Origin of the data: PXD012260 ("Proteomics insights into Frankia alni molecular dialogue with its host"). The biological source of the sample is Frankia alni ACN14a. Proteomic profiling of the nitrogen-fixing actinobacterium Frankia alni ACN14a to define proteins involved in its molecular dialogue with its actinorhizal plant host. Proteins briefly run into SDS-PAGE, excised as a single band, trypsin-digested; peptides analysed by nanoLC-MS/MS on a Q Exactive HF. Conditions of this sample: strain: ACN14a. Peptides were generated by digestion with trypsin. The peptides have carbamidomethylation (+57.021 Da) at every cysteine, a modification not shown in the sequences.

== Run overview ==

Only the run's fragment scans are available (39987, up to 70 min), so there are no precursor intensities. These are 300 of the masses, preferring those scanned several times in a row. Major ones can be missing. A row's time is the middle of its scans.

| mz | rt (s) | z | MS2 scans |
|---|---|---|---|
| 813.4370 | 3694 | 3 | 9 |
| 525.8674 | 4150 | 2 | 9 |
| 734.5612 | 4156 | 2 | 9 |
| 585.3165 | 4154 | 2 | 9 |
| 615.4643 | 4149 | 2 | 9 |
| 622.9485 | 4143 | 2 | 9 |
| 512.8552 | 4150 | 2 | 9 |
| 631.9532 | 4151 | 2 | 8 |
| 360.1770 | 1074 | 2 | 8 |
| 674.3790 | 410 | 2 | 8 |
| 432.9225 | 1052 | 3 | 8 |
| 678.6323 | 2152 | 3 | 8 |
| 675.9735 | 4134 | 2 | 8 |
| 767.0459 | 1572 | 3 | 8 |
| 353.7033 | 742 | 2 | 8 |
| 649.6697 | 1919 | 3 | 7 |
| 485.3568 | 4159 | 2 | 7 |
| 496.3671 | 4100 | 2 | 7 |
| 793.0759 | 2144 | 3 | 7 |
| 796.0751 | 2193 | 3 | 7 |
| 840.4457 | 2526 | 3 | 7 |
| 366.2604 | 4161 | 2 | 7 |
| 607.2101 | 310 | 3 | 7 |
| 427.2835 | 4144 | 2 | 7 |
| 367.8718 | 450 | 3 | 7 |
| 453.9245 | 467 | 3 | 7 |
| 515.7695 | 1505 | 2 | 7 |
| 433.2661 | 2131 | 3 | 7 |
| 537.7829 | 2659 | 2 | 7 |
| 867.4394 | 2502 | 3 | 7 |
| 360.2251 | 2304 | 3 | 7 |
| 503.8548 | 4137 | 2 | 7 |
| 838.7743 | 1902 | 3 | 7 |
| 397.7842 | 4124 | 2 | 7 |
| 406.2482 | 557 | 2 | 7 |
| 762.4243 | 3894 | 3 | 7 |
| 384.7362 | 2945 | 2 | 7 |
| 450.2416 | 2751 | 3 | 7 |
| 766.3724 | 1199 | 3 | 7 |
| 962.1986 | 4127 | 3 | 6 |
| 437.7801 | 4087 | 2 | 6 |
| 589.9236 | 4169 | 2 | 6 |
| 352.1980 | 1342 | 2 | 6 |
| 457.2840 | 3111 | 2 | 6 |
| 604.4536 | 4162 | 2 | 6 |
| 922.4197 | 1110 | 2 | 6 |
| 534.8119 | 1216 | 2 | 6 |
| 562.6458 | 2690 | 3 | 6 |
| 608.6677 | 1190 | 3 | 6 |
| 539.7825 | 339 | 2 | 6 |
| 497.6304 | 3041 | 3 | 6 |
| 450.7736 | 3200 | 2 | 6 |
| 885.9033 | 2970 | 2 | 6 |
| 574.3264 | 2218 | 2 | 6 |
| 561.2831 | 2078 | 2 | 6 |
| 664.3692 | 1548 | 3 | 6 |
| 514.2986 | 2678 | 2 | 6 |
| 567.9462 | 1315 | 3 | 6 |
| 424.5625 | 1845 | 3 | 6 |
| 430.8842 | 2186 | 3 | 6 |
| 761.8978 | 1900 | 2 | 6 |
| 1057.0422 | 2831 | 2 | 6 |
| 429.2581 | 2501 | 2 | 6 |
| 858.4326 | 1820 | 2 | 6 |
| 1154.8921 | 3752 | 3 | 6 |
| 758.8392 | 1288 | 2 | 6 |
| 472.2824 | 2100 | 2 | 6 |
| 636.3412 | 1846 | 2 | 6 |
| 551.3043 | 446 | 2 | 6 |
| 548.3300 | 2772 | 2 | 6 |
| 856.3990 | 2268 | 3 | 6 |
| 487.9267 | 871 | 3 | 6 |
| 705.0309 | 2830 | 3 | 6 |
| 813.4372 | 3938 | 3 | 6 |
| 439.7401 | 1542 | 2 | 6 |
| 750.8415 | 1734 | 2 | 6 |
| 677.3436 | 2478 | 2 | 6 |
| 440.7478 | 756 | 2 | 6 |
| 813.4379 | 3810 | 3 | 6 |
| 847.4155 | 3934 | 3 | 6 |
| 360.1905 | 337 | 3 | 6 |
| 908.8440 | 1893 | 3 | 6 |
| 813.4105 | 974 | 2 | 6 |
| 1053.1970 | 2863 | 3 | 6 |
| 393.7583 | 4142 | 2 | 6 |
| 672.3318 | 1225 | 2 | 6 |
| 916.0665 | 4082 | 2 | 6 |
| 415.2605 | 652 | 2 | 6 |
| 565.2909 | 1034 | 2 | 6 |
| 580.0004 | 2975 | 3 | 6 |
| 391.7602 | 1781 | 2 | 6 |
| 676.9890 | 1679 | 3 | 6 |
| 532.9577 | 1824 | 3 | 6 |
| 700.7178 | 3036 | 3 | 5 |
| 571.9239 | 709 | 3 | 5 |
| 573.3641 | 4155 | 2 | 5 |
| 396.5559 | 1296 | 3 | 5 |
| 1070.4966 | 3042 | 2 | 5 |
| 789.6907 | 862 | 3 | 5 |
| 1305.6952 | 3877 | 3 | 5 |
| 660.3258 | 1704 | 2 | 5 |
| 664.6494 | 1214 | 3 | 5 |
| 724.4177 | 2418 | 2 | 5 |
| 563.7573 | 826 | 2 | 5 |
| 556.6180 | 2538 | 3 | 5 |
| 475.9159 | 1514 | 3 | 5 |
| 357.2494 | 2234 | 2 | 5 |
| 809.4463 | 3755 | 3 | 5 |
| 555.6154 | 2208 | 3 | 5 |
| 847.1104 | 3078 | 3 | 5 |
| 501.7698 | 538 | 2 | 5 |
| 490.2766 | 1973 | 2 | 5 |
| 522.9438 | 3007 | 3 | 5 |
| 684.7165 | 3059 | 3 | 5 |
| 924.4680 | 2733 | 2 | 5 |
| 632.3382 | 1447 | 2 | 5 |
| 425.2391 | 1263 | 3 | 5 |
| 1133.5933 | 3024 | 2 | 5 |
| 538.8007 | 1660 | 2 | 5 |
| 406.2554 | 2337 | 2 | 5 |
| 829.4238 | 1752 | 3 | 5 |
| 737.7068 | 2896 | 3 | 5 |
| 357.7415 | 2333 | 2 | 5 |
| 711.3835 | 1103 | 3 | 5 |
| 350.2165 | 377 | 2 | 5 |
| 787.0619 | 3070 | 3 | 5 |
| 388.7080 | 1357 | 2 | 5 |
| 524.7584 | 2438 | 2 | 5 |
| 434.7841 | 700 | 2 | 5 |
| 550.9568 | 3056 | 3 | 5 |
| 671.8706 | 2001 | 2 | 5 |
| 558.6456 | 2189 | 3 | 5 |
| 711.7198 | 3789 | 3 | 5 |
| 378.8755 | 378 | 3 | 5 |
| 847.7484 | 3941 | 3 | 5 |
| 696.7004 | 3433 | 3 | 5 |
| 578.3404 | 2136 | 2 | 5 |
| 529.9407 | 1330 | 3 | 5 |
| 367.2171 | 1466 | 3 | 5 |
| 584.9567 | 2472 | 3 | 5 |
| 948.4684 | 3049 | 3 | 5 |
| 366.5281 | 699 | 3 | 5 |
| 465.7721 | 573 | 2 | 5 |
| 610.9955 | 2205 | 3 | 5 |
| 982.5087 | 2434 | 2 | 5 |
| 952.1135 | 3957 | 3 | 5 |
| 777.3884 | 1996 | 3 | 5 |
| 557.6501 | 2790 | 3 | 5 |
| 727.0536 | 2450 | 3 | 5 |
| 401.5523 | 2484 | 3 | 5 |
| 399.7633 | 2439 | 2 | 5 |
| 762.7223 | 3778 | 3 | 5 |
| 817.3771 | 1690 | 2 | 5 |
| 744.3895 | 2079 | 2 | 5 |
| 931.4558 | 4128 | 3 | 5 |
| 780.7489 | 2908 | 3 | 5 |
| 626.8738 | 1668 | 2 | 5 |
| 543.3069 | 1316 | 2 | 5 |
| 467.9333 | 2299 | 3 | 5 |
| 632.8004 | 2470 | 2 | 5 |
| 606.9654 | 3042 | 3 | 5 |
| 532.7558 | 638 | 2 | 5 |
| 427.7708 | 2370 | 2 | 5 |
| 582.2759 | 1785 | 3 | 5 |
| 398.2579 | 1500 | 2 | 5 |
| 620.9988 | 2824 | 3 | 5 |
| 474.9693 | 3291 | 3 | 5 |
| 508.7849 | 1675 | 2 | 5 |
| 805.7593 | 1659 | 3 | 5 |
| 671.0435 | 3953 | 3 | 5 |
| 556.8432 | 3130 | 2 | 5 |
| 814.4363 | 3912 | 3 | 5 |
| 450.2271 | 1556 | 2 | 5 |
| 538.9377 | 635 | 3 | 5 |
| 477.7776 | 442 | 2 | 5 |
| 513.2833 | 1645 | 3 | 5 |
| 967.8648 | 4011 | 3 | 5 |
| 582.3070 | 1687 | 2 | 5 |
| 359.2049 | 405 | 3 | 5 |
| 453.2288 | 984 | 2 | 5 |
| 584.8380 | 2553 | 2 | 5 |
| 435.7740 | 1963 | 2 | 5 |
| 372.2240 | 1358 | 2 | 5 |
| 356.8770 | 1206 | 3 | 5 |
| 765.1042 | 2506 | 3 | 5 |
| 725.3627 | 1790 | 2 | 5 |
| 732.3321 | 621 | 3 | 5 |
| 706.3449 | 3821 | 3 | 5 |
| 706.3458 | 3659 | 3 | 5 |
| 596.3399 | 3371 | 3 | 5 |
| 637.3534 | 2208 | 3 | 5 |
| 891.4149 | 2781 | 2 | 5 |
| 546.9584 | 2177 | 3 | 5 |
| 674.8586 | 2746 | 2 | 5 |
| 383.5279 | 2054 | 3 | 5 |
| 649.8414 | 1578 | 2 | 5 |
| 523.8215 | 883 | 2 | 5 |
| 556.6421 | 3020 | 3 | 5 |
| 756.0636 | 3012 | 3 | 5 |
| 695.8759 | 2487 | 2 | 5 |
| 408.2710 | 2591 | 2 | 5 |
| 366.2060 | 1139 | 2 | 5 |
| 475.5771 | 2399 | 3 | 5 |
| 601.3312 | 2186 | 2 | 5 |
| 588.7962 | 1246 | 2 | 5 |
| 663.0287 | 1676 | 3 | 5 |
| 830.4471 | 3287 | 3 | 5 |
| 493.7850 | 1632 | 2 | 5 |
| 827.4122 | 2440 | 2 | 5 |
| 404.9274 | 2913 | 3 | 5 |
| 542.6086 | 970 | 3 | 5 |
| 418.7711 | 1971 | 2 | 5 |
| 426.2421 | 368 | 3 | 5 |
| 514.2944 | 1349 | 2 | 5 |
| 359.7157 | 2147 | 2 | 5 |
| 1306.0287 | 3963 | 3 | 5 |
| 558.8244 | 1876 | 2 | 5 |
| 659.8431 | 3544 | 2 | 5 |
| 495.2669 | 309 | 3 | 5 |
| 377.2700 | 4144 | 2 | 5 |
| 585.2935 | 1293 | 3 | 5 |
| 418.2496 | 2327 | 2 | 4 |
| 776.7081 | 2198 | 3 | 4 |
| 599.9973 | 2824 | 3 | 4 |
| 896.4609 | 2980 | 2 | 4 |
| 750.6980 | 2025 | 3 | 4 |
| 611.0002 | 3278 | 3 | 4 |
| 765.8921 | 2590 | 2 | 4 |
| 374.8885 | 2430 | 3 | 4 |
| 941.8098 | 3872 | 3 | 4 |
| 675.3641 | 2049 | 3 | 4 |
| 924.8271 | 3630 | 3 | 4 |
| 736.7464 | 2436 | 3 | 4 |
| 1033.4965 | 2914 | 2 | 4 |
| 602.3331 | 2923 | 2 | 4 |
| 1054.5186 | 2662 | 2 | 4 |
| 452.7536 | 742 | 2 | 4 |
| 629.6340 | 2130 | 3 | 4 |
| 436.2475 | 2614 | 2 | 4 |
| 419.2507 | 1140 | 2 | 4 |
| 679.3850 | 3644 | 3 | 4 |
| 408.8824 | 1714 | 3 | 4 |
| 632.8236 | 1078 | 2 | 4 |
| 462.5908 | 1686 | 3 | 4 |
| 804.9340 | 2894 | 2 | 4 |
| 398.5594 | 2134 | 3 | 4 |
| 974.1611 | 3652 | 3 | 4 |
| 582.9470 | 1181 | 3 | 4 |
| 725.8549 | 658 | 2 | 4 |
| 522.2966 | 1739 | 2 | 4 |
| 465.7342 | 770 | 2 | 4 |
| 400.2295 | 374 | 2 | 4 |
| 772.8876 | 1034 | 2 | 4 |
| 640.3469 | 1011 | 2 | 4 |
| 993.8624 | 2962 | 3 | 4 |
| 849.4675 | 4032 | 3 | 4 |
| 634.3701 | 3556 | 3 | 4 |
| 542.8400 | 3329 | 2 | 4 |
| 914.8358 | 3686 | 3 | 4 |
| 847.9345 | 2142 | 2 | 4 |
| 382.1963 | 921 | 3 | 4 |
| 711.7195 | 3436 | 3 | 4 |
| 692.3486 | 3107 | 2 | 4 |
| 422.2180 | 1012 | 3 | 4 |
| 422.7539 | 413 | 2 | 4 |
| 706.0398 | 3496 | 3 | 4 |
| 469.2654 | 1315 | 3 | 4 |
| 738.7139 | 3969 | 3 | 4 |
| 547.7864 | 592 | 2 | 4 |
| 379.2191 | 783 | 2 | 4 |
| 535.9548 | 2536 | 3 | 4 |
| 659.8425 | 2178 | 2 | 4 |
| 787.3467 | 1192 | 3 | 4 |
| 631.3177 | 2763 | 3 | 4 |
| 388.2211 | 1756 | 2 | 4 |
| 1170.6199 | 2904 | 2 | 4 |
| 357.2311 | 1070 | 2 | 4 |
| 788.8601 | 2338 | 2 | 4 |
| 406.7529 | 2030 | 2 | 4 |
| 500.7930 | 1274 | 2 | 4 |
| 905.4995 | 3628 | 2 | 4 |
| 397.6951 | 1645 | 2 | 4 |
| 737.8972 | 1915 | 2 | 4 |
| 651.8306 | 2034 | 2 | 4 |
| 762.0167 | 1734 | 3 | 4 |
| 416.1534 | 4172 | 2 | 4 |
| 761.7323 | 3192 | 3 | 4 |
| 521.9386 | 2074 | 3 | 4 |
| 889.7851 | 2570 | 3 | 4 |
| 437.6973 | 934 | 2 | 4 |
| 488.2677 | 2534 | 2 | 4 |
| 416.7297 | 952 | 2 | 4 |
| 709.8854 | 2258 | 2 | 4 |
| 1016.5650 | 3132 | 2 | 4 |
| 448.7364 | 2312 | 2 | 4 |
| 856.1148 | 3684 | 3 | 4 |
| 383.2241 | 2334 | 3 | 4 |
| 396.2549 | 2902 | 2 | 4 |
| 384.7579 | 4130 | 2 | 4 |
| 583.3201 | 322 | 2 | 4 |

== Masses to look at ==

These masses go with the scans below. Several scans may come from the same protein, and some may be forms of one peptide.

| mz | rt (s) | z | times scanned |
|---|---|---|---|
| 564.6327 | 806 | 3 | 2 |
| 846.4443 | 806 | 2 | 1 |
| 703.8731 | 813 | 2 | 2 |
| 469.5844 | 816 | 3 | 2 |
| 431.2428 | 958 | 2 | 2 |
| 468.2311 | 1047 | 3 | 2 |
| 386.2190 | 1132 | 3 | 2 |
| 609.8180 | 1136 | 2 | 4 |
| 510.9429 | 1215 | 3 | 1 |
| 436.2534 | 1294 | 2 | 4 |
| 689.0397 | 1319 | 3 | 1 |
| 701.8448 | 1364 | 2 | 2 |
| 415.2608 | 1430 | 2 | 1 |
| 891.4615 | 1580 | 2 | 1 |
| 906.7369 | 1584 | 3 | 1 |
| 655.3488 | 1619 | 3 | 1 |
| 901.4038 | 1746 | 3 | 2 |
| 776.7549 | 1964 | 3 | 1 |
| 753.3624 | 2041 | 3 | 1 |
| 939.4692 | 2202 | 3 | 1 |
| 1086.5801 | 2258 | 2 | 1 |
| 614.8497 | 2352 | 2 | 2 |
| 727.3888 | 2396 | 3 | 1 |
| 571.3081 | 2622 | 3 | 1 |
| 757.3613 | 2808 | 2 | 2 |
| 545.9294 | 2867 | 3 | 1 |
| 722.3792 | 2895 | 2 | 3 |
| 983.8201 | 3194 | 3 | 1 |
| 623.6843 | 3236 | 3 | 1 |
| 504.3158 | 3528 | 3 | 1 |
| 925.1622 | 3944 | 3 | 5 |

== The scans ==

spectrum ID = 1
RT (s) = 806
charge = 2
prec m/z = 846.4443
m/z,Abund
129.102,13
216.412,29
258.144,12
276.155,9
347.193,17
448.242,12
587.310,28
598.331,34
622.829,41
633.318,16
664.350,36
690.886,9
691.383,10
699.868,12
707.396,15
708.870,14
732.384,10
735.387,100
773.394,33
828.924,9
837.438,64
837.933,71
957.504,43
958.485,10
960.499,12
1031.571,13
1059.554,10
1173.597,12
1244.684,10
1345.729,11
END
Leading candidate: ERLAQHPQVNATAEK, probability 99%
From: Uncharacterized protein (FRAAL0364, Q0RTQ8)
What each peak is: y1-H2O at 129.102; y2-H2O at 258.144; y2 at 276.155; y3 at 347.193; y4 at 448.242; b10(2+) at 587.310; b5 at 598.331; b11(2+) at 622.829; y6 at 633.318; b12-H2O(2+) at 664.350; b13-H2O(2+) at 699.868; a6 at 707.396; b13(2+) at 708.870; y7 at 732.384; b6 at 735.387; b14(2+) at 773.394; parent-H2O(2+) at 837.438; parent-NH3(2+) at 837.933; y9 at 957.504; b8 at 960.499; a9 at 1031.571; b9 at 1059.554; b10 at 1173.597

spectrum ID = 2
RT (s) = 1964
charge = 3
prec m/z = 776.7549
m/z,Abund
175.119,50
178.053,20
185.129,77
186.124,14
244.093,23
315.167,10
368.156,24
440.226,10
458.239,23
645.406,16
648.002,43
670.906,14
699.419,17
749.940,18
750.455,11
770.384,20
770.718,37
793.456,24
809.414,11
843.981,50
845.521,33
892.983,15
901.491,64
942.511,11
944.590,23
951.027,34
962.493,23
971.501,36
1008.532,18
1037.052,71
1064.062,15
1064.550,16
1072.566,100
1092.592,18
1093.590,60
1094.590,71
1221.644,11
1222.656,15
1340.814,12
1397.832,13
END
Leading candidate: ALAGDVDTSTGPGNKVSITLQKR, probability 99%
From: Anti-sigma factor (Partial match) (rshA, Q0RD57)
What each peak is: y1 at 175.119; b2 at 185.129; internal AGD at 244.093; y5 at 645.406; y12(2+) at 670.906; y13(2+) at 699.419; y14(2+) at 749.940; y15(2+) at 793.456; y16(2+) at 843.981; y7 at 845.521; y17-NH3(2+) at 892.983; y17(2+) at 901.491; y18-NH3(2+) at 942.511; y8 at 944.590; y18(2+) at 951.027; y19(2+) at 1008.532; y20(2+) at 1037.052; y21-NH3(2+) at 1064.062; y21(2+) at 1072.566; y12 at 1340.814; y13 at 1397.832

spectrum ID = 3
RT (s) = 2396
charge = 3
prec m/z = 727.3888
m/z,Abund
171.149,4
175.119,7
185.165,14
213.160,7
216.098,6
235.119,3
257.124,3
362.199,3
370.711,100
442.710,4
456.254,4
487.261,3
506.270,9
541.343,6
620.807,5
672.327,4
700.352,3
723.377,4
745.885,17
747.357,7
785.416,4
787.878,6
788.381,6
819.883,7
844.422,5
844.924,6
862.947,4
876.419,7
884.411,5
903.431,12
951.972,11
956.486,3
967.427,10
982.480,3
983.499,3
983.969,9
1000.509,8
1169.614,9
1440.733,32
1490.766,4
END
Leading candidate: LRADLAEATLDVGDPRGPGTR, probability 90%
From: 4-hydroxy-tetrahydrodipicolinate synthase (dapA, Q0RDU6)
What each peak is: y1 at 175.119; y7-NH3(2+) at 362.199; y7(2+) at 370.711; b4 at 456.254; y5 at 487.261; y10(2+) at 506.270; y17(2+) at 862.947; b11 at 1169.614; b14 at 1440.733

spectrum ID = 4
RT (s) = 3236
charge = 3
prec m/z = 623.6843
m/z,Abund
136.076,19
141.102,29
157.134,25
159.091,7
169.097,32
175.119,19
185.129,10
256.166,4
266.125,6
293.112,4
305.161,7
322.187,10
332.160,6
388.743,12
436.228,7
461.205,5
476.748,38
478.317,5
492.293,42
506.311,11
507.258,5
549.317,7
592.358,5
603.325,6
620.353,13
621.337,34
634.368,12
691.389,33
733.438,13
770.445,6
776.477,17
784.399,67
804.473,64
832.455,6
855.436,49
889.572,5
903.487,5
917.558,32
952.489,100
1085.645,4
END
Leading candidate: AIALHQGLLPAYEGIFR, probability 99%
From: 4-hydroxy-tetrahydrodipicolinate synthase (dapA, Q0RDU6)
What each peak is: imm(Y) at 136.076; internal PA-CO at 141.102; a2 at 157.134; internal PA at 169.097; y1 at 175.119; b2 at 185.129; b3 at 256.166; internal HQ at 266.125; internal YE at 293.112; y2-NH3 at 305.161; y2 at 322.187; internal PAY at 332.160; internal LHQG at 436.228; internal PAYE at 461.205; y8(2+) at 476.748; a5 at 478.317; y4 at 492.293; b5 at 506.311; y5-H2O at 603.325; y5 at 621.337; b6 at 634.368; b7 at 691.389; a8 at 776.477; y6 at 784.399; b8 at 804.473; y7 at 855.436; b9 at 917.558; y8 at 952.489; b11 at 1085.645

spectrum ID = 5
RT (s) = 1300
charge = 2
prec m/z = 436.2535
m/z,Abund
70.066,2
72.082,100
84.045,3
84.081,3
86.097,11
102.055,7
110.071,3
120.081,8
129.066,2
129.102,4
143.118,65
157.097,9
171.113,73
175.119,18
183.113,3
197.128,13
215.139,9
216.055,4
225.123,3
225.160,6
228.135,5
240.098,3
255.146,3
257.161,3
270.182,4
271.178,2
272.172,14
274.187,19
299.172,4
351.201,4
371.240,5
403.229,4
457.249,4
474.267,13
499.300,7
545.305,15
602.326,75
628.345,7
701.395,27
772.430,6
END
Leading candidate: VAVGAAEVR, probability 99%
From: Uncharacterized protein (FRAAL0364, Q0RTQ8)
What each peak is: imm(V) at 72.082; imm(E-H2O) at 84.045; imm(E) at 102.055; internal GA at 129.066; internal VG-CO at 129.102; a2 at 143.118; internal VG at 157.097; b2 at 171.113; y1 at 175.119; internal AVG at 228.135; y2-NH3 at 257.161; b3 at 270.182; y2 at 274.187; internal AVGA at 299.172; y7(2+) at 351.201; y3 at 403.229; y4 at 474.267; y5 at 545.305; y6 at 602.326; y7 at 701.395; y8 at 772.430

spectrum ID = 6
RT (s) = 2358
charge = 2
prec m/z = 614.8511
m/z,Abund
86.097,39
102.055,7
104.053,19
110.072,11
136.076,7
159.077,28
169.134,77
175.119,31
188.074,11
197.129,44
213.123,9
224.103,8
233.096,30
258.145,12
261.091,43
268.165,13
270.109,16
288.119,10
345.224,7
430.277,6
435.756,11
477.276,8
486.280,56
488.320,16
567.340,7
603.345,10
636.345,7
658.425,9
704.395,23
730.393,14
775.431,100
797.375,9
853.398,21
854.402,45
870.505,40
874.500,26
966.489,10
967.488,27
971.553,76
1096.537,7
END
Leading candidate: TGVPVATDTLVR, probability 99%
From: 4-hydroxy-tetrahydrodipicolinate synthase (dapA, Q0RDU6)
What each peak is: imm(L/I) at 86.097; b2 at 159.077; internal VP-CO at 169.134; y1 at 175.119; internal VP at 197.129; b3 at 258.145; internal PVA at 268.165; internal ATD-H2O at 270.109; internal ATD at 288.119; y9-H2O(2+) at 477.276; y9(2+) at 486.280; y4 at 488.320; y5 at 603.345; y6 at 704.395; y7 at 775.431; y8 at 874.500; y9 at 971.553
Another precursor seems to contribute: MEIGCYQGLR, charge 2, m/z 613.79; its peaks: b2 at 261.091; y3 at 345.224; y5 at 636.345; y7 at 853.398; y8 at 966.489

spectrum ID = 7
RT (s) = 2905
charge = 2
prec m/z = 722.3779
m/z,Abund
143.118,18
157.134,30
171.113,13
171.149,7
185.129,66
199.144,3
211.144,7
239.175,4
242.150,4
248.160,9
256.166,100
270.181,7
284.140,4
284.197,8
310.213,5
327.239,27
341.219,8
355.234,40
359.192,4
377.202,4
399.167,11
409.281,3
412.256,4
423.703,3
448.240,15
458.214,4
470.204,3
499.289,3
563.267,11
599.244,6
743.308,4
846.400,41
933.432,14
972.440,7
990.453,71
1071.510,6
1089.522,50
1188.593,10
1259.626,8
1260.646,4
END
Leading candidate: ALAVVGSPWDAETK, probability 99%
From: Uncharacterized protein (FRAAL0104, Q0RUF5)
What each peak is: internal AV-CO at 143.118; a2 at 157.134; internal AV at 171.113; internal VV-CO at 171.149; b2 at 185.129; internal VV at 199.144; y2 at 248.160; b3 at 256.166; internal AVV at 270.181; internal PW at 284.140; internal LAV at 284.197; a4 at 327.239; b4 at 355.234; y3-H2O at 359.192; y3 at 377.202; internal PWD at 399.167; y7(2+) at 423.703; y4 at 448.240; y8-H2O(2+) at 458.214; internal PWDA at 470.204; y5 at 563.267; internal PWDAE at 599.244; y7 at 846.400; y8 at 933.432; y9-H2O at 972.440; y9 at 990.453; y10-H2O at 1071.510; y10 at 1089.522; y11 at 1188.593; y12 at 1259.626

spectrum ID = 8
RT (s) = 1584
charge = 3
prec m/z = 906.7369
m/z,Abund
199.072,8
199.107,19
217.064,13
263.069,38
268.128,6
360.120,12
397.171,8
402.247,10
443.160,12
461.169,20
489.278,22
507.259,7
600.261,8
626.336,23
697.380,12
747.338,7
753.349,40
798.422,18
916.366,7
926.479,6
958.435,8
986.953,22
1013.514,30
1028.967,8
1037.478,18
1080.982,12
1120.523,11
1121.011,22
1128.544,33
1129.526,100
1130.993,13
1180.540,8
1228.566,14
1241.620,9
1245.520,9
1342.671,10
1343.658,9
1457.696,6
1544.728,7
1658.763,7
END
Leading candidate: M[+15.9949]DPTPSTGGAENSDTIDSQTAHSGGLR, probability 99%
From: Anti-sigma factor (Partial match) (rshA, Q0RD57)
What each peak is: b2-CH4SO at 199.072; internal PT at 199.107; b2 at 263.069; b3 at 360.120; b4-CH4SO at 397.171; y4 at 402.247; b4-H2O at 443.160; b4 at 461.169; y5 at 489.278; y10(2+) at 507.259; y6 at 626.336; y7 at 697.380; y8 at 798.422; y9 at 926.479; y19(2+) at 958.435; y20(2+) at 986.953; y10 at 1013.514; y21-NH3(2+) at 1028.967; y21(2+) at 1037.478; y22(2+) at 1080.982; y23-H2O(2+) at 1120.523; y23-NH3(2+) at 1121.011; y11 at 1128.544; y23(2+) at 1129.526; y25(2+) at 1228.566; y12 at 1241.620; y13 at 1342.671; y14 at 1457.696; y15 at 1544.728; y16 at 1658.763

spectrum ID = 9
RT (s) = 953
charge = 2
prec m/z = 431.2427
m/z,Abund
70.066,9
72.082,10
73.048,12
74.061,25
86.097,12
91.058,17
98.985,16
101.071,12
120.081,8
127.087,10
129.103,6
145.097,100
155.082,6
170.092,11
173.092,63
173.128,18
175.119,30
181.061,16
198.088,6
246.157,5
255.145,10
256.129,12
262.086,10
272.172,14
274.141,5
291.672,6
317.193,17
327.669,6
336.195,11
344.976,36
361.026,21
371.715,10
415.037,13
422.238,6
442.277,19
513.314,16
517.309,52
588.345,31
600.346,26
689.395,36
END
Leading candidate: TATASLAAR, probability 99%
From: Anti-sigma factor (Partial match) (rshA, Q0RD57)
What each peak is: a1 at 74.061; imm(L/I) at 86.097; a2 at 145.097; b2-H2O at 155.082; b2 at 173.092; y1 at 175.119; y2 at 246.157; b3-H2O at 256.129; b3 at 274.141; y3 at 317.193; y7-H2O(2+) at 336.195; y8-H2O(2+) at 371.715; parent-H2O(2+) at 422.238; y5 at 517.309; y6 at 588.345; y7 at 689.395

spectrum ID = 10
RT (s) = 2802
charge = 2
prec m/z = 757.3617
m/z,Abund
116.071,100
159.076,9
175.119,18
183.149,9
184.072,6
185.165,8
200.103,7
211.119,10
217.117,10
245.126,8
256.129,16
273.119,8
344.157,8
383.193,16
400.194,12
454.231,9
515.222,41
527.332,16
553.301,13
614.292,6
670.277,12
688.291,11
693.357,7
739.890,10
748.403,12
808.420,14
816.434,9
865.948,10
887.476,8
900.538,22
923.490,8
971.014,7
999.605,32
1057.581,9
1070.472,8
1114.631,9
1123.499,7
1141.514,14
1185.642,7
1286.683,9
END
Leading candidate: GSGAADQTPLGDAVGTP, probability 90%
From: Anti-sigma factor (Partial match) (rshA, Q0RD57)
What each peak is: y1 at 116.071; b3-H2O at 184.072; internal GAA at 200.103; y2 at 217.117; a4 at 245.126; y3-H2O at 256.129; b4 at 273.119; b5 at 344.157; internal PLGD at 383.193; internal PLGDA at 454.231; internal PLGDAV at 553.301; b8-H2O at 670.277; b8 at 688.291; y9-H2O at 808.420; b12 at 1070.472; b13-H2O at 1123.499; b13 at 1141.514

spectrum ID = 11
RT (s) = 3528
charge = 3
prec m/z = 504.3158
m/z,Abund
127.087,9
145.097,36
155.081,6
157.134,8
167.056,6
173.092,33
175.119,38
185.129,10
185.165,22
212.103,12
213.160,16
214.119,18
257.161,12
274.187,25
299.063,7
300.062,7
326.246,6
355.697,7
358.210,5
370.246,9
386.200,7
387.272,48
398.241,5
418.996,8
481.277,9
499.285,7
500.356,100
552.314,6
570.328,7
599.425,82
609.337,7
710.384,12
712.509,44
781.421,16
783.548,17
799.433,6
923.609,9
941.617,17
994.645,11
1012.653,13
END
Leading candidate: ATGGVLAGTALVLLVR, probability 99%
From: Uncharacterized protein (FRAAL0364, Q0RTQ8)
What each peak is: a2 at 145.097; b2-H2O at 155.081; internal LA-CO at 157.134; b2 at 173.092; y1 at 175.119; internal LA at 185.129; internal VL-CO at 185.165; b3-H2O at 212.103; internal VL at 213.160; internal GGV at 214.119; y2-NH3 at 257.161; y2 at 274.187; internal LVL at 326.246; a5 at 358.210; y3-NH3 at 370.246; b5 at 386.200; y3 at 387.272; b6-H2O at 481.277; b6 at 499.285; y4 at 500.356; b7-H2O at 552.314; b7 at 570.328; y5 at 599.425; b8-H2O at 609.337; b9-H2O at 710.384; y6 at 712.509; b10-H2O at 781.421; y7 at 783.548; b10 at 799.433; y9-H2O at 923.609; y9 at 941.617; y10-H2O at 994.645; y10 at 1012.653

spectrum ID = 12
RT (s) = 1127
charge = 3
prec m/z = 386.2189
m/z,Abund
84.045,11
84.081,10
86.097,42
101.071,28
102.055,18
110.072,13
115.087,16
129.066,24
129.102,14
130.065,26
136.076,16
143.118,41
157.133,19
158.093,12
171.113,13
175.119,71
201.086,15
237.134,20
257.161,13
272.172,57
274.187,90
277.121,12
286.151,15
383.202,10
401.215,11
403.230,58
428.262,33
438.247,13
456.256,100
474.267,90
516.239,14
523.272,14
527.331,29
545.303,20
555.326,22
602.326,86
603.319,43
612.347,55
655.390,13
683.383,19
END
Compared with scan 5, the neutral mass is about 285.14 Da heavier. The peaks in common include that scan's y1, y2, y3, y4, y5 and y6. Moved by the same mass: scan 5's b2 to 456.256 (b4 here), b3 to 555.326 (b5 here).
Leading candidate: ERVAVGAAEVR, probability 99%
From: Uncharacterized protein (FRAAL0364, Q0RTQ8)
What each peak is: imm(E-H2O) at 84.045; internal GA-CO at 101.071; a1 at 102.055; internal GA at 129.066; internal VA-CO at 143.118; y1-NH3 at 158.093; internal VA at 171.113; y1 at 175.119; internal AE at 201.086; y2-NH3 at 257.161; y2 at 274.187; b2 at 286.151; y3 at 403.230; a4 at 428.262; b4-H2O at 438.247; b4 at 456.256; y4 at 474.267; a5 at 527.331; y5 at 545.303; b5 at 555.326; y6 at 602.326; b6 at 612.347; a7 at 655.390; b7 at 683.383

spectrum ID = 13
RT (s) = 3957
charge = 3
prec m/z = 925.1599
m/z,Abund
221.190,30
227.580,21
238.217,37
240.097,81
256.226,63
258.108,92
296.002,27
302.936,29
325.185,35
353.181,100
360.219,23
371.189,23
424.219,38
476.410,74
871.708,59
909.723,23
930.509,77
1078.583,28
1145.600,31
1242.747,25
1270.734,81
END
Leading candidate: not identified

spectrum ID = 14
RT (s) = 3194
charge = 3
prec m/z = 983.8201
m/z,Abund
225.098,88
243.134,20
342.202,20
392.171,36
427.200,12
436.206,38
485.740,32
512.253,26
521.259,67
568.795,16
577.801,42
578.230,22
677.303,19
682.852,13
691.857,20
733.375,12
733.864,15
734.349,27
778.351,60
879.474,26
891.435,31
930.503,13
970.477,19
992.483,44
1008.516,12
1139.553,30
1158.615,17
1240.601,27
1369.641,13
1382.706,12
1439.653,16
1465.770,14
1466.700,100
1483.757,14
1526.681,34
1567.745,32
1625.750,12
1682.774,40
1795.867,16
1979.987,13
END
Leading candidate: HSPESPVHVALIDTPETFTITVADCGR, probability 99%
From: Anti-sigma factor (FRAAL6575, Q0RBI7)
What each peak is: b2 at 225.098; y3 at 392.171; b8-H2O(2+) at 427.200; b8(2+) at 436.206; b9(2+) at 485.740; b10-H2O(2+) at 512.253; b10(2+) at 521.259; b11-H2O(2+) at 568.795; b11(2+) at 577.801; y5 at 578.230; y6 at 677.303; b13-H2O(2+) at 682.852; b13(2+) at 691.857; b14-H2O(2+) at 733.375; b7 at 734.349; y7 at 778.351; y8 at 891.435; b9 at 970.477; y9 at 992.483; y10 at 1139.553; y11 at 1240.601; y12 at 1369.641; b13 at 1382.706; y13 at 1466.700; b14 at 1483.757; y14 at 1567.745; y15 at 1682.774; y16 at 1795.867; y18 at 1979.987
Another precursor seems to contribute: ELVVSSDNDEPTVMYLR, charge 2, m/z 983.98; its peaks: b2 at 243.134; b3 at 342.202; y7 at 879.474; y8 at 1008.516; y12 at 1439.653; y13 at 1526.681; y14 at 1625.750

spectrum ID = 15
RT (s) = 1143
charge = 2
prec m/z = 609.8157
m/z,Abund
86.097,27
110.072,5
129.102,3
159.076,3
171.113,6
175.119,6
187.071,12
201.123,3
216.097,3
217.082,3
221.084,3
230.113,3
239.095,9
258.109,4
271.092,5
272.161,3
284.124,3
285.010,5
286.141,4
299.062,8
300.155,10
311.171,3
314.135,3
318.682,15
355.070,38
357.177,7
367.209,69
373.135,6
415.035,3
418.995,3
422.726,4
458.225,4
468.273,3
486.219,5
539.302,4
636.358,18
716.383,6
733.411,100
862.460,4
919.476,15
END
Leading candidate: ADLGEPPAGHVR, probability 99%
From: Anti-sigma factor (Partial match) (rshA, Q0RD57)
What each peak is: imm(L/I) at 86.097; imm(H) at 110.072; a2 at 159.076; internal LG at 171.113; y1 at 175.119; b2 at 187.071; a3 at 272.161; internal GEP at 284.124; internal DLG at 286.141; b3 at 300.155; y6(2+) at 318.682; b4 at 357.177; y7(2+) at 367.209; y8-H2O(2+) at 422.726; a5 at 458.225; y4 at 468.273; b5 at 486.219; y5 at 539.302; y6 at 636.358; y7-NH3 at 716.383; y7 at 733.411; y8 at 862.460; y9 at 919.476

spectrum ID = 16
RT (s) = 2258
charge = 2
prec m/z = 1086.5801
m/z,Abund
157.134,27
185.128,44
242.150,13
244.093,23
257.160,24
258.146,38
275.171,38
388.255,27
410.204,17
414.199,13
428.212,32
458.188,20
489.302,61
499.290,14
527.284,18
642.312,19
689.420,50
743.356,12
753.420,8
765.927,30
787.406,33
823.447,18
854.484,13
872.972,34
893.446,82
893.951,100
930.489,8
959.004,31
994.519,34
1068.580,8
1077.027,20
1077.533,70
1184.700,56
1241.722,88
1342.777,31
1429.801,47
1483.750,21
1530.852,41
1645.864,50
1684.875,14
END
Relative to scan 2, this peptide measures about 156.10 Da lighter. Recurring here: scan 2's b2. Moved by the same mass, divided by the ion's charge: scan 2's y5 to 489.302 (y4 here), y7 to 689.420 (y6 here), y12 to 1184.700 (y11 here), y13 to 1241.722 (y12 here), y16(2+) to 765.927 (y15(2+) here).
Leading candidate: ALAGDVDTSTGPGNKVSITLQK, probability 99%
From: Anti-sigma factor (Partial match) (rshA, Q0RD57)
What each peak is: a2 at 157.134; b2 at 185.128; internal LQ at 242.150; internal AGD at 244.093; y2-H2O at 257.160; y2-NH3 at 258.146; y2 at 275.171; y3 at 388.255; b5-H2O at 410.204; b5 at 428.212; y4 at 489.302; a6 at 499.290; b6 at 527.284; b7 at 642.312; y6 at 689.420; b8 at 743.356; y15(2+) at 765.927; y16(2+) at 823.447; y17(2+) at 872.972; y18(2+) at 930.489; y19(2+) at 959.004; y20(2+) at 994.519; y11 at 1184.700; y12 at 1241.722; y13 at 1342.777; y14 at 1429.801; b16 at 1483.750; y15 at 1530.852; y16 at 1645.864

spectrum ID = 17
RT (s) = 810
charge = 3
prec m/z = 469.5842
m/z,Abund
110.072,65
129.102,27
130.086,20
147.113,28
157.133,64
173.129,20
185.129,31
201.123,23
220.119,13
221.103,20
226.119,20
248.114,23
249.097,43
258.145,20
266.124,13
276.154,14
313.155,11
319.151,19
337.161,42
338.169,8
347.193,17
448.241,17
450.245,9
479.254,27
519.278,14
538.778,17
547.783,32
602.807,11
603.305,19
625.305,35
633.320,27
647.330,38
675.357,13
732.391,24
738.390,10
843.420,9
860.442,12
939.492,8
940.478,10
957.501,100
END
Relative to scan 1, the neutral mass is about 285.14 Da lighter. Shared peaks include scan 1's y2, y3, y4, y6, y7 and y9. Moved by the same mass: scan 1's b6 to 450.245 (b4 here), b8 to 675.357 (b6 here).
Leading candidate: LAQHPQVNATAEK, probability 99%
From: Uncharacterized protein (FRAAL0364, Q0RTQ8)
What each peak is: imm(H) at 110.072; y1-H2O at 129.102; y1-NH3 at 130.086; y1 at 147.113; a2 at 157.133; b2 at 185.129; internal PQ at 226.119; y2-H2O at 258.145; internal QH at 266.124; y2 at 276.154; internal AQH at 337.161; y3 at 347.193; y4 at 448.241; b4 at 450.245; y9(2+) at 479.254; y5 at 519.278; y10-H2O(2+) at 538.778; y10(2+) at 547.783; y11-H2O(2+) at 602.807; y11-NH3(2+) at 603.305; y6 at 633.320; y12(2+) at 647.330; b6 at 675.357; y7 at 732.391; y8-NH3 at 843.420; y8 at 860.442; y9-H2O at 939.492; y9-NH3 at 940.478; y9 at 957.501

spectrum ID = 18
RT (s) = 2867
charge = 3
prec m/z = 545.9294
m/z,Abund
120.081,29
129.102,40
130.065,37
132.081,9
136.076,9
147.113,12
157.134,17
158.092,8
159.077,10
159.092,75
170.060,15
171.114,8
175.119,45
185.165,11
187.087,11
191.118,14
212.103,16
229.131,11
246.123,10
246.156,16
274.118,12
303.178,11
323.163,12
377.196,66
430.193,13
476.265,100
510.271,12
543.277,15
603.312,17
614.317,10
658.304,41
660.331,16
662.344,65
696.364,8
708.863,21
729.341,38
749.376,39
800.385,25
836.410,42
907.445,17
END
Leading candidate: DAKDDLAASSWVMAR, probability 98%
From: 4-hydroxy-tetrahydrodipicolinate synthase (dapA, Q0RDU6)
What each peak is: y1-NH3 at 158.092; a2 at 159.077; imm(W) at 159.092; y1 at 175.119; y2-NH3 at 229.131; internal SW-CO at 246.123; y2 at 246.156; internal SW at 274.118; y5-NH3(2+) at 323.163; y3 at 377.196; b4 at 430.193; y4 at 476.265; b6 at 658.304; y5 at 662.344; b7 at 729.341; y6 at 749.376; b8 at 800.385; y7 at 836.410; y8 at 907.445

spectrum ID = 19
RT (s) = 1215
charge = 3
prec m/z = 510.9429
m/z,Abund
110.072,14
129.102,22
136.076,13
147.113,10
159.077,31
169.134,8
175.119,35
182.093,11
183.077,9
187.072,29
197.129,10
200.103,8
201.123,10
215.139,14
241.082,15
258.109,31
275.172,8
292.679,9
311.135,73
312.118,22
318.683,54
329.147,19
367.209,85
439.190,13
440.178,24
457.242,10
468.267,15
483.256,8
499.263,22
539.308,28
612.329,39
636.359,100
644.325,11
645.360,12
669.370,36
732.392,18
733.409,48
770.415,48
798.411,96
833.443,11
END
Relative to scan 15, the neutral mass is about 312.19 Da heavier. The peaks in common include that scan's y1, y4, y5, y6, y6(2+), y7 and y7(2+). Shifted by that mass: that scan's b2 to 499.263 (b5 here), b4 to 669.370 (b7 here), b5 to 798.411 (b8 here).
Leading candidate: GVRADLGEPPAGHVR, probability 99%
From: Anti-sigma factor (Partial match) (rshA, Q0RD57)
What each peak is: imm(H) at 110.072; a2 at 129.102; internal AD-CO at 159.077; y1 at 175.119; internal AD at 187.072; y6(2+) at 318.683; y7(2+) at 367.209; y4 at 468.267; b5 at 499.263; y5 at 539.308; y6 at 636.359; b7 at 669.370; y7 at 733.409; a8 at 770.415; b8 at 798.411

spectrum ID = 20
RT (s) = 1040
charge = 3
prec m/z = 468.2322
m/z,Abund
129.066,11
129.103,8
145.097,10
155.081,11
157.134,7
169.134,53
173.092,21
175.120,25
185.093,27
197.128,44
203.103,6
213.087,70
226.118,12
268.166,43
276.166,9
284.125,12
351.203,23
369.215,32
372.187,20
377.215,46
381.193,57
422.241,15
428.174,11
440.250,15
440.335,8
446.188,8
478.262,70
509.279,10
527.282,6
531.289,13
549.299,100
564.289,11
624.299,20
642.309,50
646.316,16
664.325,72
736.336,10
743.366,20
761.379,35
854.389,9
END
Against scan 16, this peptide measures about 769.47 Da lighter. The peaks in common include that scan's b6 and b7. Moved by the same mass, divided by the ion's charge: scan 16's y15 to 761.379 (y8 here), y15(2+) to 381.193 (y8(2+) here).
Leading candidate: ALAGDVDTSTGPGNK, probability 60%
From: Anti-sigma factor (Partial match) (rshA, Q0RD57), if the peptide is right
What each peak is: y1-H2O at 129.103; a2 at 157.134; y8-H2O(2+) at 372.187; y8(2+) at 381.193; b6 at 527.282; b7-H2O at 624.299; b7 at 642.309; y8 at 761.379

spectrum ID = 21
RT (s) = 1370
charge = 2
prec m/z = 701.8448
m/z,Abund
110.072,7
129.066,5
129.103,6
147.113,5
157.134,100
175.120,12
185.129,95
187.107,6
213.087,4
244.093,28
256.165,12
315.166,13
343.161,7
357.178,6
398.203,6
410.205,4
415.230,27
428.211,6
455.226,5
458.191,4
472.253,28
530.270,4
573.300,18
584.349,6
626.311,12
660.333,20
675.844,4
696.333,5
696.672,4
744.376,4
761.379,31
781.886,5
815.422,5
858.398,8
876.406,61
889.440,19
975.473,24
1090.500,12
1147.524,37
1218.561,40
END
Relative to scan 16, the neutral mass is about 769.47 Da lighter. Recurring here: that scan's b2 and b5. Shifted by that mass: that scan's y11 to 415.230 (y4 here), y12 to 472.253 (y5 here), y13 to 573.300 (y6 here), y14 to 660.333 (y7 here), y15 to 761.379 (y8 here).
Leading candidate: ALAGDVDTSTGPGNK, probability 99%
From: Anti-sigma factor (Partial match) (rshA, Q0RD57)
What each peak is: internal AG at 129.066; y1-H2O at 129.103; y1 at 147.113; a2 at 157.134; b2 at 185.129; internal AGD at 244.093; b3 at 256.165; internal AGDV at 343.161; internal LAGD at 357.178; y4-NH3 at 398.203; b5-H2O at 410.205; y4 at 415.230; b5 at 428.211; y5-NH3 at 455.226; y5 at 472.253; y6 at 573.300; y7 at 660.333; y8 at 761.379; y9-H2O at 858.398; y9 at 876.406; y10 at 975.473; y11 at 1090.500; y12 at 1147.524; y13 at 1218.561

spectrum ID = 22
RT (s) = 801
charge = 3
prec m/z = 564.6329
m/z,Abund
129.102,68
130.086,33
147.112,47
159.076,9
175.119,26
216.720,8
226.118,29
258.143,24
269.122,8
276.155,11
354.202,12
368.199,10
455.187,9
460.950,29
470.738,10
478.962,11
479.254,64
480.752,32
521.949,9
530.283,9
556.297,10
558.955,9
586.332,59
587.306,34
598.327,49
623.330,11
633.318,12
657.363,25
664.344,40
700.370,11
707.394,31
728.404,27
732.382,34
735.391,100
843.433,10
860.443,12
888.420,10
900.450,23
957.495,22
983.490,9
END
Same neutral mass as scan 1, in a different charge state and at about the same time. The peaks in common include that scan's b5, b6, b10(2+), y2, y6, y7 and y9.
Leading candidate: ERLAQHPQVNATAEK, probability 99%
From: Uncharacterized protein (FRAAL0364, Q0RTQ8)
What each peak is: y1-H2O at 129.102; y1-NH3 at 130.086; y1 at 147.112; internal PQ at 226.118; y2-H2O at 258.143; b2-NH3 at 269.122; y2 at 276.155; b6(2+) at 368.199; y9-NH3(2+) at 470.738; y9(2+) at 479.254; b8(2+) at 480.752; b9(2+) at 530.283; parent-NH3(3+) at 558.955; b10(2+) at 587.306; b5 at 598.327; y6 at 633.318; b12-H2O(2+) at 664.344; a6 at 707.394; y7 at 732.382; b6 at 735.391; y8 at 860.443; y9 at 957.495

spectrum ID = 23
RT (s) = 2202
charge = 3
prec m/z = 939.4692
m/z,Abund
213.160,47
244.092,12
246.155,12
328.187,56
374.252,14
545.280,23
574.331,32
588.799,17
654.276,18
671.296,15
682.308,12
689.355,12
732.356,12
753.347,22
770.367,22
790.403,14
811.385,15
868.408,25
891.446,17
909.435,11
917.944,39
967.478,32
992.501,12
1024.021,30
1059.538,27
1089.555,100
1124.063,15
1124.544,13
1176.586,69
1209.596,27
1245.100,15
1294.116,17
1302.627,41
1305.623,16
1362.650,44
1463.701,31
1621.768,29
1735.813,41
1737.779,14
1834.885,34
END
Leading candidate: LVDAGNEALVVNGTTGESPTTTDAEKAR, probability 99%
From: 4-hydroxy-tetrahydrodipicolinate synthase (dapA, Q0RDU6)
What each peak is: b2 at 213.160; internal NE at 244.092; y2 at 246.155; b3 at 328.187; y3 at 374.252; y10(2+) at 545.280; y5 at 574.331; y11(2+) at 588.799; b7-NH3 at 682.308; y6 at 689.355; y14(2+) at 732.356; b8-NH3 at 753.347; b8 at 770.367; y7 at 790.403; y16(2+) at 811.385; y17(2+) at 868.408; y8 at 891.446; y18-NH3(2+) at 909.435; y18(2+) at 917.944; y19(2+) at 967.478; y9 at 992.501; y20(2+) at 1024.021; y21(2+) at 1059.538; y10 at 1089.555; y22(2+) at 1124.063; y11 at 1176.586; y24(2+) at 1209.596; y25(2+) at 1245.100; y26-NH3(2+) at 1294.116; y26(2+) at 1302.627; y12 at 1305.623; y13 at 1362.650; y14 at 1463.701; y16 at 1621.768; y17 at 1735.813; y18 at 1834.885

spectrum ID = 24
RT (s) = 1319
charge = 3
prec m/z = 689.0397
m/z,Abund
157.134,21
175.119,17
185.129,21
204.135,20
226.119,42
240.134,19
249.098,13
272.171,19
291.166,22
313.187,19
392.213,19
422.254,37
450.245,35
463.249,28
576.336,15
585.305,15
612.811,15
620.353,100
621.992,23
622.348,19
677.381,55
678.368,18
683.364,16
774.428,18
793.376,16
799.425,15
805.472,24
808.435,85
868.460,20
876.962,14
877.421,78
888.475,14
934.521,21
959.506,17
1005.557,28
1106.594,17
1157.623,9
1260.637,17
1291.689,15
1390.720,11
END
Relative to scan 17, the neutral mass is about 658.37 Da heavier. Recurring here: that scan's b2 and b4. Shifted by that mass: that scan's y1 to 805.472 (y8 here), y2 to 934.521 (y9 here), y3 to 1005.557 (y10 here), y4 to 1106.594 (y11 here), y6 to 1291.689 (y13 here).
Leading candidate: LAQHPQVNATAEKTLATSGK, probability 99%
From: Uncharacterized protein (FRAAL0364, Q0RTQ8)
What each peak is: a2 at 157.134; b2 at 185.129; y2 at 204.135; internal PQ at 226.119; y3 at 291.166; b3 at 313.187; y4 at 392.213; a4 at 422.254; b4 at 450.245; y5 at 463.249; y6 at 576.336; y7 at 677.381; parent-NH3(3+) at 683.364; b7 at 774.428; y16-H2O(2+) at 799.425; y8 at 805.472; y16(2+) at 808.435; y17-NH3(2+) at 868.460; y17(2+) at 876.962; b8 at 888.475; y9 at 934.521; b9 at 959.506; y10 at 1005.557; y11 at 1106.594; b12 at 1260.637; y13 at 1291.689

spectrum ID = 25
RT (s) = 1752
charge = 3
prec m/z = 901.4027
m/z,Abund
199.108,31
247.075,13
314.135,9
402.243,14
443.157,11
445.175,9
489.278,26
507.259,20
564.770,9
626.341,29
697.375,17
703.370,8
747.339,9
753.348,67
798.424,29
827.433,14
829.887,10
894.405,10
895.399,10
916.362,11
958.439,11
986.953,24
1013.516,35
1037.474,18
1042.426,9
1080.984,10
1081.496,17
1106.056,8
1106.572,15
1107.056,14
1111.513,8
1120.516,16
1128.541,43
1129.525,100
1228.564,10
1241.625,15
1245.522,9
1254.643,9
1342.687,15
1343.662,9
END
Compared with scan 8, the neutral mass is about 16.00 Da lighter. The peaks in common include that scan's y12, y13, y19(2+), y20(2+), y21(2+), y22(2+), y23(2+) and y25(2+). Moved by the same mass: that scan's b4 to 445.175.
Leading candidate: MDPTPSTGGAENSDTIDSQTAHSGGLR, probability 99%
From: Anti-sigma factor (Partial match) (rshA, Q0RD57)
What each peak is: internal PT at 199.108; b2 at 247.075; internal DPT at 314.135; y4 at 402.243; b4 at 445.175; y5 at 489.278; y10(2+) at 507.259; y11(2+) at 564.770; y6 at 626.341; y7 at 697.375; y8 at 798.424; y16(2+) at 829.887; y17(2+) at 894.405; parent-H2O(3+) at 895.399; y19(2+) at 958.439; y20(2+) at 986.953; y10 at 1013.516; y21(2+) at 1037.474; y22(2+) at 1080.984; y11-NH3 at 1111.513; y23-H2O(2+) at 1120.516; y11 at 1128.541; y23(2+) at 1129.525; y25(2+) at 1228.564; y12 at 1241.625; b13 at 1245.522; y13 at 1342.687

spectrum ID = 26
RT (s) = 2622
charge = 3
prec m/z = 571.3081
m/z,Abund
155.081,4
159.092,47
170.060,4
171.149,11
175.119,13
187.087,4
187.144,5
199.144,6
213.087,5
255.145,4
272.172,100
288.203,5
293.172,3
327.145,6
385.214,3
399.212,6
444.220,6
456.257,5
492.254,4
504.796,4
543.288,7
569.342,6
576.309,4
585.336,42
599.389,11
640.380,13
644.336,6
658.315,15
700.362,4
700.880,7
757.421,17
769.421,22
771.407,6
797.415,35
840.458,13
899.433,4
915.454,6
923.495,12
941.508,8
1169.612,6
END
Relative to scan 3, this peptide measures about 468.24 Da lighter. Shared peaks include that scan's b4, b11 and y1.
Leading candidate: LRADLAEATLDVGDPR, probability 90%
From: 4-hydroxy-tetrahydrodipicolinate synthase (dapA, Q0RDU6)
What each peak is: y1 at 175.119; internal DP at 213.087; y2-NH3 at 255.145; y2 at 272.172; b7(2+) at 385.214; y4 at 444.220; b4 at 456.257; y5 at 543.288; b5 at 569.342; b11-H2O(2+) at 576.309; b6 at 640.380; y6 at 658.315; b7 at 769.421; y7 at 771.407; b8 at 840.458; b9-H2O at 923.495; b9 at 941.508; b11 at 1169.612

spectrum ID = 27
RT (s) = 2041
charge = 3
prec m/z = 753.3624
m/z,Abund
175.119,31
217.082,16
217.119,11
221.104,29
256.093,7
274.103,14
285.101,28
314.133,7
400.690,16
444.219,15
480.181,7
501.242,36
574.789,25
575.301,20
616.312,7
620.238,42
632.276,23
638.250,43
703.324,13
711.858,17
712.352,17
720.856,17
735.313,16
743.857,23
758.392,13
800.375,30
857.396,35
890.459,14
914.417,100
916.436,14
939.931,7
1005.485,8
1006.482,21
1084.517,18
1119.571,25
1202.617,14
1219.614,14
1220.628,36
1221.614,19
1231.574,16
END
Leading candidate: KVADAMAASAGGGSGLGGPAMGGPDR, probability 90%
From: Uncharacterized protein (FRAAL2218, Q0RNL9)
What each peak is: y1 at 175.119; y8(2+) at 400.690; y4 at 444.219; y5 at 501.242; b6 at 616.312; y6 at 632.276; y7 at 703.324; b18-H2O(2+) at 720.856; b8 at 758.392; y8 at 800.375; y9 at 857.396; y10 at 914.417; y12 at 1084.517; b15 at 1231.574

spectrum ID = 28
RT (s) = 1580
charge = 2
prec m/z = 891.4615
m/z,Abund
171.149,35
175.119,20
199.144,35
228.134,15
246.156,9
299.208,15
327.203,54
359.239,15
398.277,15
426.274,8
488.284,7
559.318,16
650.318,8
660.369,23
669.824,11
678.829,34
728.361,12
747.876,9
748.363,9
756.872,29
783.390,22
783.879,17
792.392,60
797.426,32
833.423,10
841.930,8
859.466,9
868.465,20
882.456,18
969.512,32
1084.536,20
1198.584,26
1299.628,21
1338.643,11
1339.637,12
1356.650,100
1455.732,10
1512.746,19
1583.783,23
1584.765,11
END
Leading candidate: VVAGVGTNDTAHTAELAR, probability 99%
From: 4-hydroxy-tetrahydrodipicolinate synthase (dapA, Q0RDU6)
What each peak is: a2 at 171.149; y1 at 175.119; b2 at 199.144; internal VAG at 228.134; y2 at 246.156; a4 at 299.208; b4 at 327.203; y3 at 359.239; a5 at 398.277; b5 at 426.274; y4 at 488.284; y5 at 559.318; y12(2+) at 650.318; y6 at 660.369; y13-H2O(2+) at 669.824; y13(2+) at 678.829; y14(2+) at 728.361; y15-H2O(2+) at 747.876; y15-NH3(2+) at 748.363; y15(2+) at 756.872; y16-H2O(2+) at 783.390; y16-NH3(2+) at 783.879; y16(2+) at 792.392; y7 at 797.426; y17-NH3(2+) at 833.423; y17(2+) at 841.930; y8 at 868.465; parent-H2O(2+) at 882.456; y9 at 969.512; y10 at 1084.536; y11 at 1198.584; y12 at 1299.628; y13-H2O at 1338.643; y13-NH3 at 1339.637; y13 at 1356.650; y14 at 1455.732; y15 at 1512.746; y16 at 1583.783

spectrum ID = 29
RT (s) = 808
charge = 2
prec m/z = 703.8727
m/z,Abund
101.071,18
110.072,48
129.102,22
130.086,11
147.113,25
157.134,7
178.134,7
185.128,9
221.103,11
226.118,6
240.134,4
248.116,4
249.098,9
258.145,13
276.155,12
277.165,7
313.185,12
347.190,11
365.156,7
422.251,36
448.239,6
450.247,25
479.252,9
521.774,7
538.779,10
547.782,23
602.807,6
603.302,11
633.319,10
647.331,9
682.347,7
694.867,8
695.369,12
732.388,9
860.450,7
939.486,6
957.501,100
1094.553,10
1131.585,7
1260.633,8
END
Same neutral mass as scan 17, in a different charge state and at about the same time. Shared peaks include that scan's y4, y6, y7, y8, y9, y9(2+), y10(2+) and y12(2+).
Leading candidate: LAQHPQVNATAEK, probability 99%
From: Uncharacterized protein (FRAAL0364, Q0RTQ8)
What each peak is: imm(Q) at 101.071; imm(H) at 110.072; y1-H2O at 129.102; y1-NH3 at 130.086; y1 at 147.113; a2 at 157.134; b2 at 185.128; internal PQ at 226.118; y2-H2O at 258.145; y2 at 276.155; b3 at 313.185; y3 at 347.190; a4 at 422.251; y4 at 448.239; b4 at 450.247; y9(2+) at 479.252; b10-H2O(2+) at 521.774; y10-H2O(2+) at 538.779; y10(2+) at 547.782; y11-H2O(2+) at 602.807; y11-NH3(2+) at 603.302; y6 at 633.319; y12(2+) at 647.331; parent-H2O(2+) at 694.867; parent-NH3(2+) at 695.369; y7 at 732.388; y8 at 860.450; y9-H2O at 939.486; y9 at 957.501; y10 at 1094.553; b11 at 1131.585; b12 at 1260.633

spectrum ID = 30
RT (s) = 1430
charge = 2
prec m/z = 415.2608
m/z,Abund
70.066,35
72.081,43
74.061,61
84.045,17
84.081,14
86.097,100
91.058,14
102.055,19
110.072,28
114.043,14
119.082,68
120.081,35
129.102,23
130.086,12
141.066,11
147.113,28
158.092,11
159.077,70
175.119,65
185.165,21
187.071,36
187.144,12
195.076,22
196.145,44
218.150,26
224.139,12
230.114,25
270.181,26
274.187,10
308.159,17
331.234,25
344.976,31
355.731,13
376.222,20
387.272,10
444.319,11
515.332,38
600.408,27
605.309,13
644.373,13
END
Leading candidate: TQGVILAK, probability 99%
From: 4-hydroxy-tetrahydrodipicolinate synthase (dapA, Q0RDU6)
What each peak is: imm(V) at 72.081; a1 at 74.061; imm(Q-NH3) at 84.045; imm(K-NH3) at 84.081; imm(L/I) at 86.097; y1-H2O at 129.102; y1-NH3 at 130.086; y1 at 147.113; y2 at 218.150; b2 at 230.114; internal GVI at 270.181; y3 at 331.234; y4 at 444.319; y6 at 600.408

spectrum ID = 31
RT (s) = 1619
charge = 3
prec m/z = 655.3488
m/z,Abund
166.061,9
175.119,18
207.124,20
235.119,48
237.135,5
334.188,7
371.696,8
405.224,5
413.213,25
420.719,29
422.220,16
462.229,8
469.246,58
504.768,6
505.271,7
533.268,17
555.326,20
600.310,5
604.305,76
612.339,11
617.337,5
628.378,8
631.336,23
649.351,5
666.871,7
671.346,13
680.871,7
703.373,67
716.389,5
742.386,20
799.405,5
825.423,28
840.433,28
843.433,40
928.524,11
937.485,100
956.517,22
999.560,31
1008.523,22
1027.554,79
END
Leading candidate: ERVSGAAATLAPHVAAASER, probability 99%
From: Uncharacterized protein (FRAAL0364, Q0RTQ8)
What each peak is: y1 at 175.119; internal PH-CO at 207.124; internal PH at 235.119; internal HV at 237.135; internal PHV at 334.188; b8(2+) at 371.696; internal APHV at 405.224; b9-H2O(2+) at 413.213; y8(2+) at 420.719; b9(2+) at 422.220; y4 at 462.229; y9(2+) at 469.246; y10(2+) at 504.768; b11-H2O(2+) at 505.271; y5 at 533.268; b6 at 600.310; y6 at 604.305; y19(3+) at 612.339; b13(2+) at 631.336; parent-H2O(3+) at 649.351; b7 at 671.346; b14(2+) at 680.871; y7 at 703.373; b15(2+) at 716.389; b8 at 742.386; b9-H2O at 825.423; y8 at 840.433; b9 at 843.433; a10 at 928.524; y9 at 937.485; b10 at 956.517; a11 at 999.560; y10 at 1008.523; b11 at 1027.554

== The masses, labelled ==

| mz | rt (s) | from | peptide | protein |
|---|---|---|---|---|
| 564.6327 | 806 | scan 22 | ERLAQHPQVNATAEK | Uncharacterized protein (Q0RTQ8) |
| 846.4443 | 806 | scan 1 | ERLAQHPQVNATAEK | Uncharacterized protein (Q0RTQ8) |
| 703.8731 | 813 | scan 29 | LAQHPQVNATAEK | Uncharacterized protein (Q0RTQ8) |
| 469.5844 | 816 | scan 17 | LAQHPQVNATAEK | Uncharacterized protein (Q0RTQ8) |
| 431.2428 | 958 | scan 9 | TATASLAAR | rshA |
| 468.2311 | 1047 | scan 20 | ALAGDVDTSTGPGNK (uncertain) | rshA, if the peptide is right |
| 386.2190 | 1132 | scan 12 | ERVAVGAAEVR | Uncharacterized protein (Q0RTQ8) |
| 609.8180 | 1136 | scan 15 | ADLGEPPAGHVR | rshA |
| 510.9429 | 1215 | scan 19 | GVRADLGEPPAGHVR | rshA |
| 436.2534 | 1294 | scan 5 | VAVGAAEVR | Uncharacterized protein (Q0RTQ8) |
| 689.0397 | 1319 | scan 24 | LAQHPQVNATAEKTLATSGK | Uncharacterized protein (Q0RTQ8) |
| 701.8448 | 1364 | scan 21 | ALAGDVDTSTGPGNK | rshA |
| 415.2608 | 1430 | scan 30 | TQGVILAK | dapA |
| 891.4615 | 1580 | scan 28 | VVAGVGTNDTAHTAELAR | dapA |
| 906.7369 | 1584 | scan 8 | M[+15.9949]DPTPSTGGAENSDTIDSQTAHSGGLR | rshA |
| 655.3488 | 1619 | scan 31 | ERVSGAAATLAPHVAAASER | Uncharacterized protein (Q0RTQ8) |
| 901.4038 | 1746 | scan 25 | MDPTPSTGGAENSDTIDSQTAHSGGLR | rshA |
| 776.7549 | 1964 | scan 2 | ALAGDVDTSTGPGNKVSITLQKR | rshA |
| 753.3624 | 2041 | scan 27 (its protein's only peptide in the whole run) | KVADAMAASAGGGSGLGGPAMGGPDR | Uncharacterized protein (Q0RNL9) (rests on one peptide) |
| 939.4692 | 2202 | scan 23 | LVDAGNEALVVNGTTGESPTTTDAEKAR | dapA |
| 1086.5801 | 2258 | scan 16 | ALAGDVDTSTGPGNKVSITLQK | rshA |
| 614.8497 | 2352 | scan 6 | TGVPVATDTLVR | dapA |
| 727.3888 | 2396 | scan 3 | LRADLAEATLDVGDPRGPGTR | dapA |
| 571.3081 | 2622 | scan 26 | LRADLAEATLDVGDPR | dapA |
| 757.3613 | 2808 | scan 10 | GSGAADQTPLGDAVGTP | rshA |
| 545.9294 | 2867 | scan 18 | DAKDDLAASSWVMAR | dapA |
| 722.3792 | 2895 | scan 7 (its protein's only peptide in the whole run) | ALAVVGSPWDAETK | Uncharacterized protein (Q0RUF5) (rests on one peptide) |
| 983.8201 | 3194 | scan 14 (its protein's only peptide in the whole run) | HSPESPVHVALIDTPETFTITVADCGR | Anti-sigma factor (Q0RBI7) (rests on one peptide) |
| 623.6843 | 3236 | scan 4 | AIALHQGLLPAYEGIFR | dapA |
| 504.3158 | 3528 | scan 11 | ATGGVLAGTALVLLVR | Uncharacterized protein (Q0RTQ8) |
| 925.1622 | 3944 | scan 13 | unlabelled | - |

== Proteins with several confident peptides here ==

- Scans 1, 5, 11, 12, 17, 22, 24, 29 and 31: 7 peptides of Uncharacterized protein (FRAAL0364, Q0RTQ8). These scans cover residues 86-116, 158-179 and 194-209 of its 220 residues.
- Scans 2, 8, 9, 10, 15, 16, 19, 21 and 25: 8 peptides of Anti-sigma factor (Partial match) (rshA, Q0RD57). These scans cover residues 1-27, 46-54, 123-145 and 147-178 of its 178 residues. Scan 20 may belong here too.
- Scans 3, 4, 6, 18, 23, 26, 28 and 30: 8 peptides of 4-hydroxy-tetrahydrodipicolinate synthase (dapA, Q0RDU6). These scans cover residues 27-54, 69-86, 135-146, 158-172, 223-247 and 275-295 of its 314 residues.